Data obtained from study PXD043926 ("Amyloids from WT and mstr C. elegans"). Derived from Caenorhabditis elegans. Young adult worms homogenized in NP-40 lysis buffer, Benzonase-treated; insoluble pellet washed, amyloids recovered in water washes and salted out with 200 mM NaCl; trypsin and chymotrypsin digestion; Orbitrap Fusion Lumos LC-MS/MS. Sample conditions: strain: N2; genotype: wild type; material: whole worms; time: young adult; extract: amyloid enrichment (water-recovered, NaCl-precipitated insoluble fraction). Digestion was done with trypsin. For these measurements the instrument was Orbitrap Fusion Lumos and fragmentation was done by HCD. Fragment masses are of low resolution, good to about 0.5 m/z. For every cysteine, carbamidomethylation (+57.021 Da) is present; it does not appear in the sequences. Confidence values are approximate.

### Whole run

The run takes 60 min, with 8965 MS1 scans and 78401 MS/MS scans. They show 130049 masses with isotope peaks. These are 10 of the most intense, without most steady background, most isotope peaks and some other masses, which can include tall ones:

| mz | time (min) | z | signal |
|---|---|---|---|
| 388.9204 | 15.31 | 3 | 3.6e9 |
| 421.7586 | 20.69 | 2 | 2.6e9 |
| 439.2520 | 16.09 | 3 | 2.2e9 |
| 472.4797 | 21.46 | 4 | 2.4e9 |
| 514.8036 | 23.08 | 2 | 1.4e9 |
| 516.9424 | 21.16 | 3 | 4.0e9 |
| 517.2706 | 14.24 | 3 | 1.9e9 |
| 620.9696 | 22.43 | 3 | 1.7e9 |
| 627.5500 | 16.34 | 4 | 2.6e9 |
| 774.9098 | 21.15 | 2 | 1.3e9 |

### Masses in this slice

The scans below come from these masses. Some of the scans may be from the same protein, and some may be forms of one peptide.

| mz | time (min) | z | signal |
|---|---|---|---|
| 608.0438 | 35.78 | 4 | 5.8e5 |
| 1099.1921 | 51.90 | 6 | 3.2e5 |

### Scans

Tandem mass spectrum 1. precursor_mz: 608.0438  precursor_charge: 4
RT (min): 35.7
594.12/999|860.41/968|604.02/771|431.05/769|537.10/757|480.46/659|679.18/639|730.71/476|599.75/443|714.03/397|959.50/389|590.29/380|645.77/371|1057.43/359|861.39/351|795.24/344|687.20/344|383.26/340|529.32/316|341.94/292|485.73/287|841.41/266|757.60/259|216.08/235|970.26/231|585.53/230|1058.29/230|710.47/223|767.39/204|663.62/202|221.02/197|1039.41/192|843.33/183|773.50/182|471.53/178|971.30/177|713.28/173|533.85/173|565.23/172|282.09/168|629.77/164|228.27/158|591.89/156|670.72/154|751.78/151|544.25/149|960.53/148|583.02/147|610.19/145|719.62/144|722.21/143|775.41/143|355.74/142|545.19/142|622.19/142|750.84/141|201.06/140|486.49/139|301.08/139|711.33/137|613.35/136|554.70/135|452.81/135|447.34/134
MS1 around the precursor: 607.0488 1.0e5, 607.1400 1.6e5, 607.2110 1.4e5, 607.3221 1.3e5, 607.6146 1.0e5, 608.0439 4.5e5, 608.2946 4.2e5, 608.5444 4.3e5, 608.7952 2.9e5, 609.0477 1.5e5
Annotation: {"431.05": "y3 +QKR", "544.25": "y4 +L", "773.50": "y6 +QT", "860.41": "y7 +S", "959.50": "y8 +V", "480.46": "y8^2+", "537.10": "y9^2+ +L", "594.12": "y10^2+ +N", "687.20": "y11^2+ +W", "730.71": "y12^2+ +S", "795.24": "y13^2+ +E", "282.09": "b4^2+", "355.74": "b5^2+ +F", "841.41": "b6 +M", "970.26": "b7 +E", "485.73": "b7^2+", "1057.43": "b8 +S", "529.32": "b8^2+", "622.19": "b9^2+ +W", "679.18": "b10^2+ +N", "843.33": "y7-NH3", "1039.41": "b8-H2O", "613.35": "b9-H2O^2+", "861.39": "y7 iso1", "960.53": "y8 iso1", "971.30": "b7 iso1", "1058.29": "b8 iso1"}
Hits:
  CMDRFMESWNLVSQTLQKR (high)
From: Mitochondrial import inner membrane translocase subunit tim-13 (tin-13, O45319)

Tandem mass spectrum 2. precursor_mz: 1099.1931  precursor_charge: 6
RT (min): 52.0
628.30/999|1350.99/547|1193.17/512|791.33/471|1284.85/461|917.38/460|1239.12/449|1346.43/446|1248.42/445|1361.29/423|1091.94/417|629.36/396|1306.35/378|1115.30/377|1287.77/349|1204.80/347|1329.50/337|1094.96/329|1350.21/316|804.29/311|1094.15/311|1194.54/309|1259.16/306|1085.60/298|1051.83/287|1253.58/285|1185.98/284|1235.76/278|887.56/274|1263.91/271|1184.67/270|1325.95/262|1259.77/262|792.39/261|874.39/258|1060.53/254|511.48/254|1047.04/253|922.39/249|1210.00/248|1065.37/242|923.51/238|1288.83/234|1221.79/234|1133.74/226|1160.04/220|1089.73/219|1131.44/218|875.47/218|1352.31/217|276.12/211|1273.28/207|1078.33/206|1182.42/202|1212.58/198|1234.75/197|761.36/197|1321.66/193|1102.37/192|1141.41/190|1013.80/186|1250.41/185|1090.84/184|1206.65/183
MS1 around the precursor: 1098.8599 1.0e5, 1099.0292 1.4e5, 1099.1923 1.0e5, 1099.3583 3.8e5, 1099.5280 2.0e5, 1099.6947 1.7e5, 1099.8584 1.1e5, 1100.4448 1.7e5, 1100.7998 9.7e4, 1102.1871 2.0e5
Annotation: no assignments
Hits: unknown

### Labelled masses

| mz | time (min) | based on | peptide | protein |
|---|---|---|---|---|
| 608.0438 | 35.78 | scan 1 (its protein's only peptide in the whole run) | CMDRFMESWNLVSQTLQKR | tin-13 (rests on one peptide) |
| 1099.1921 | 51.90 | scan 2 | unknown | - |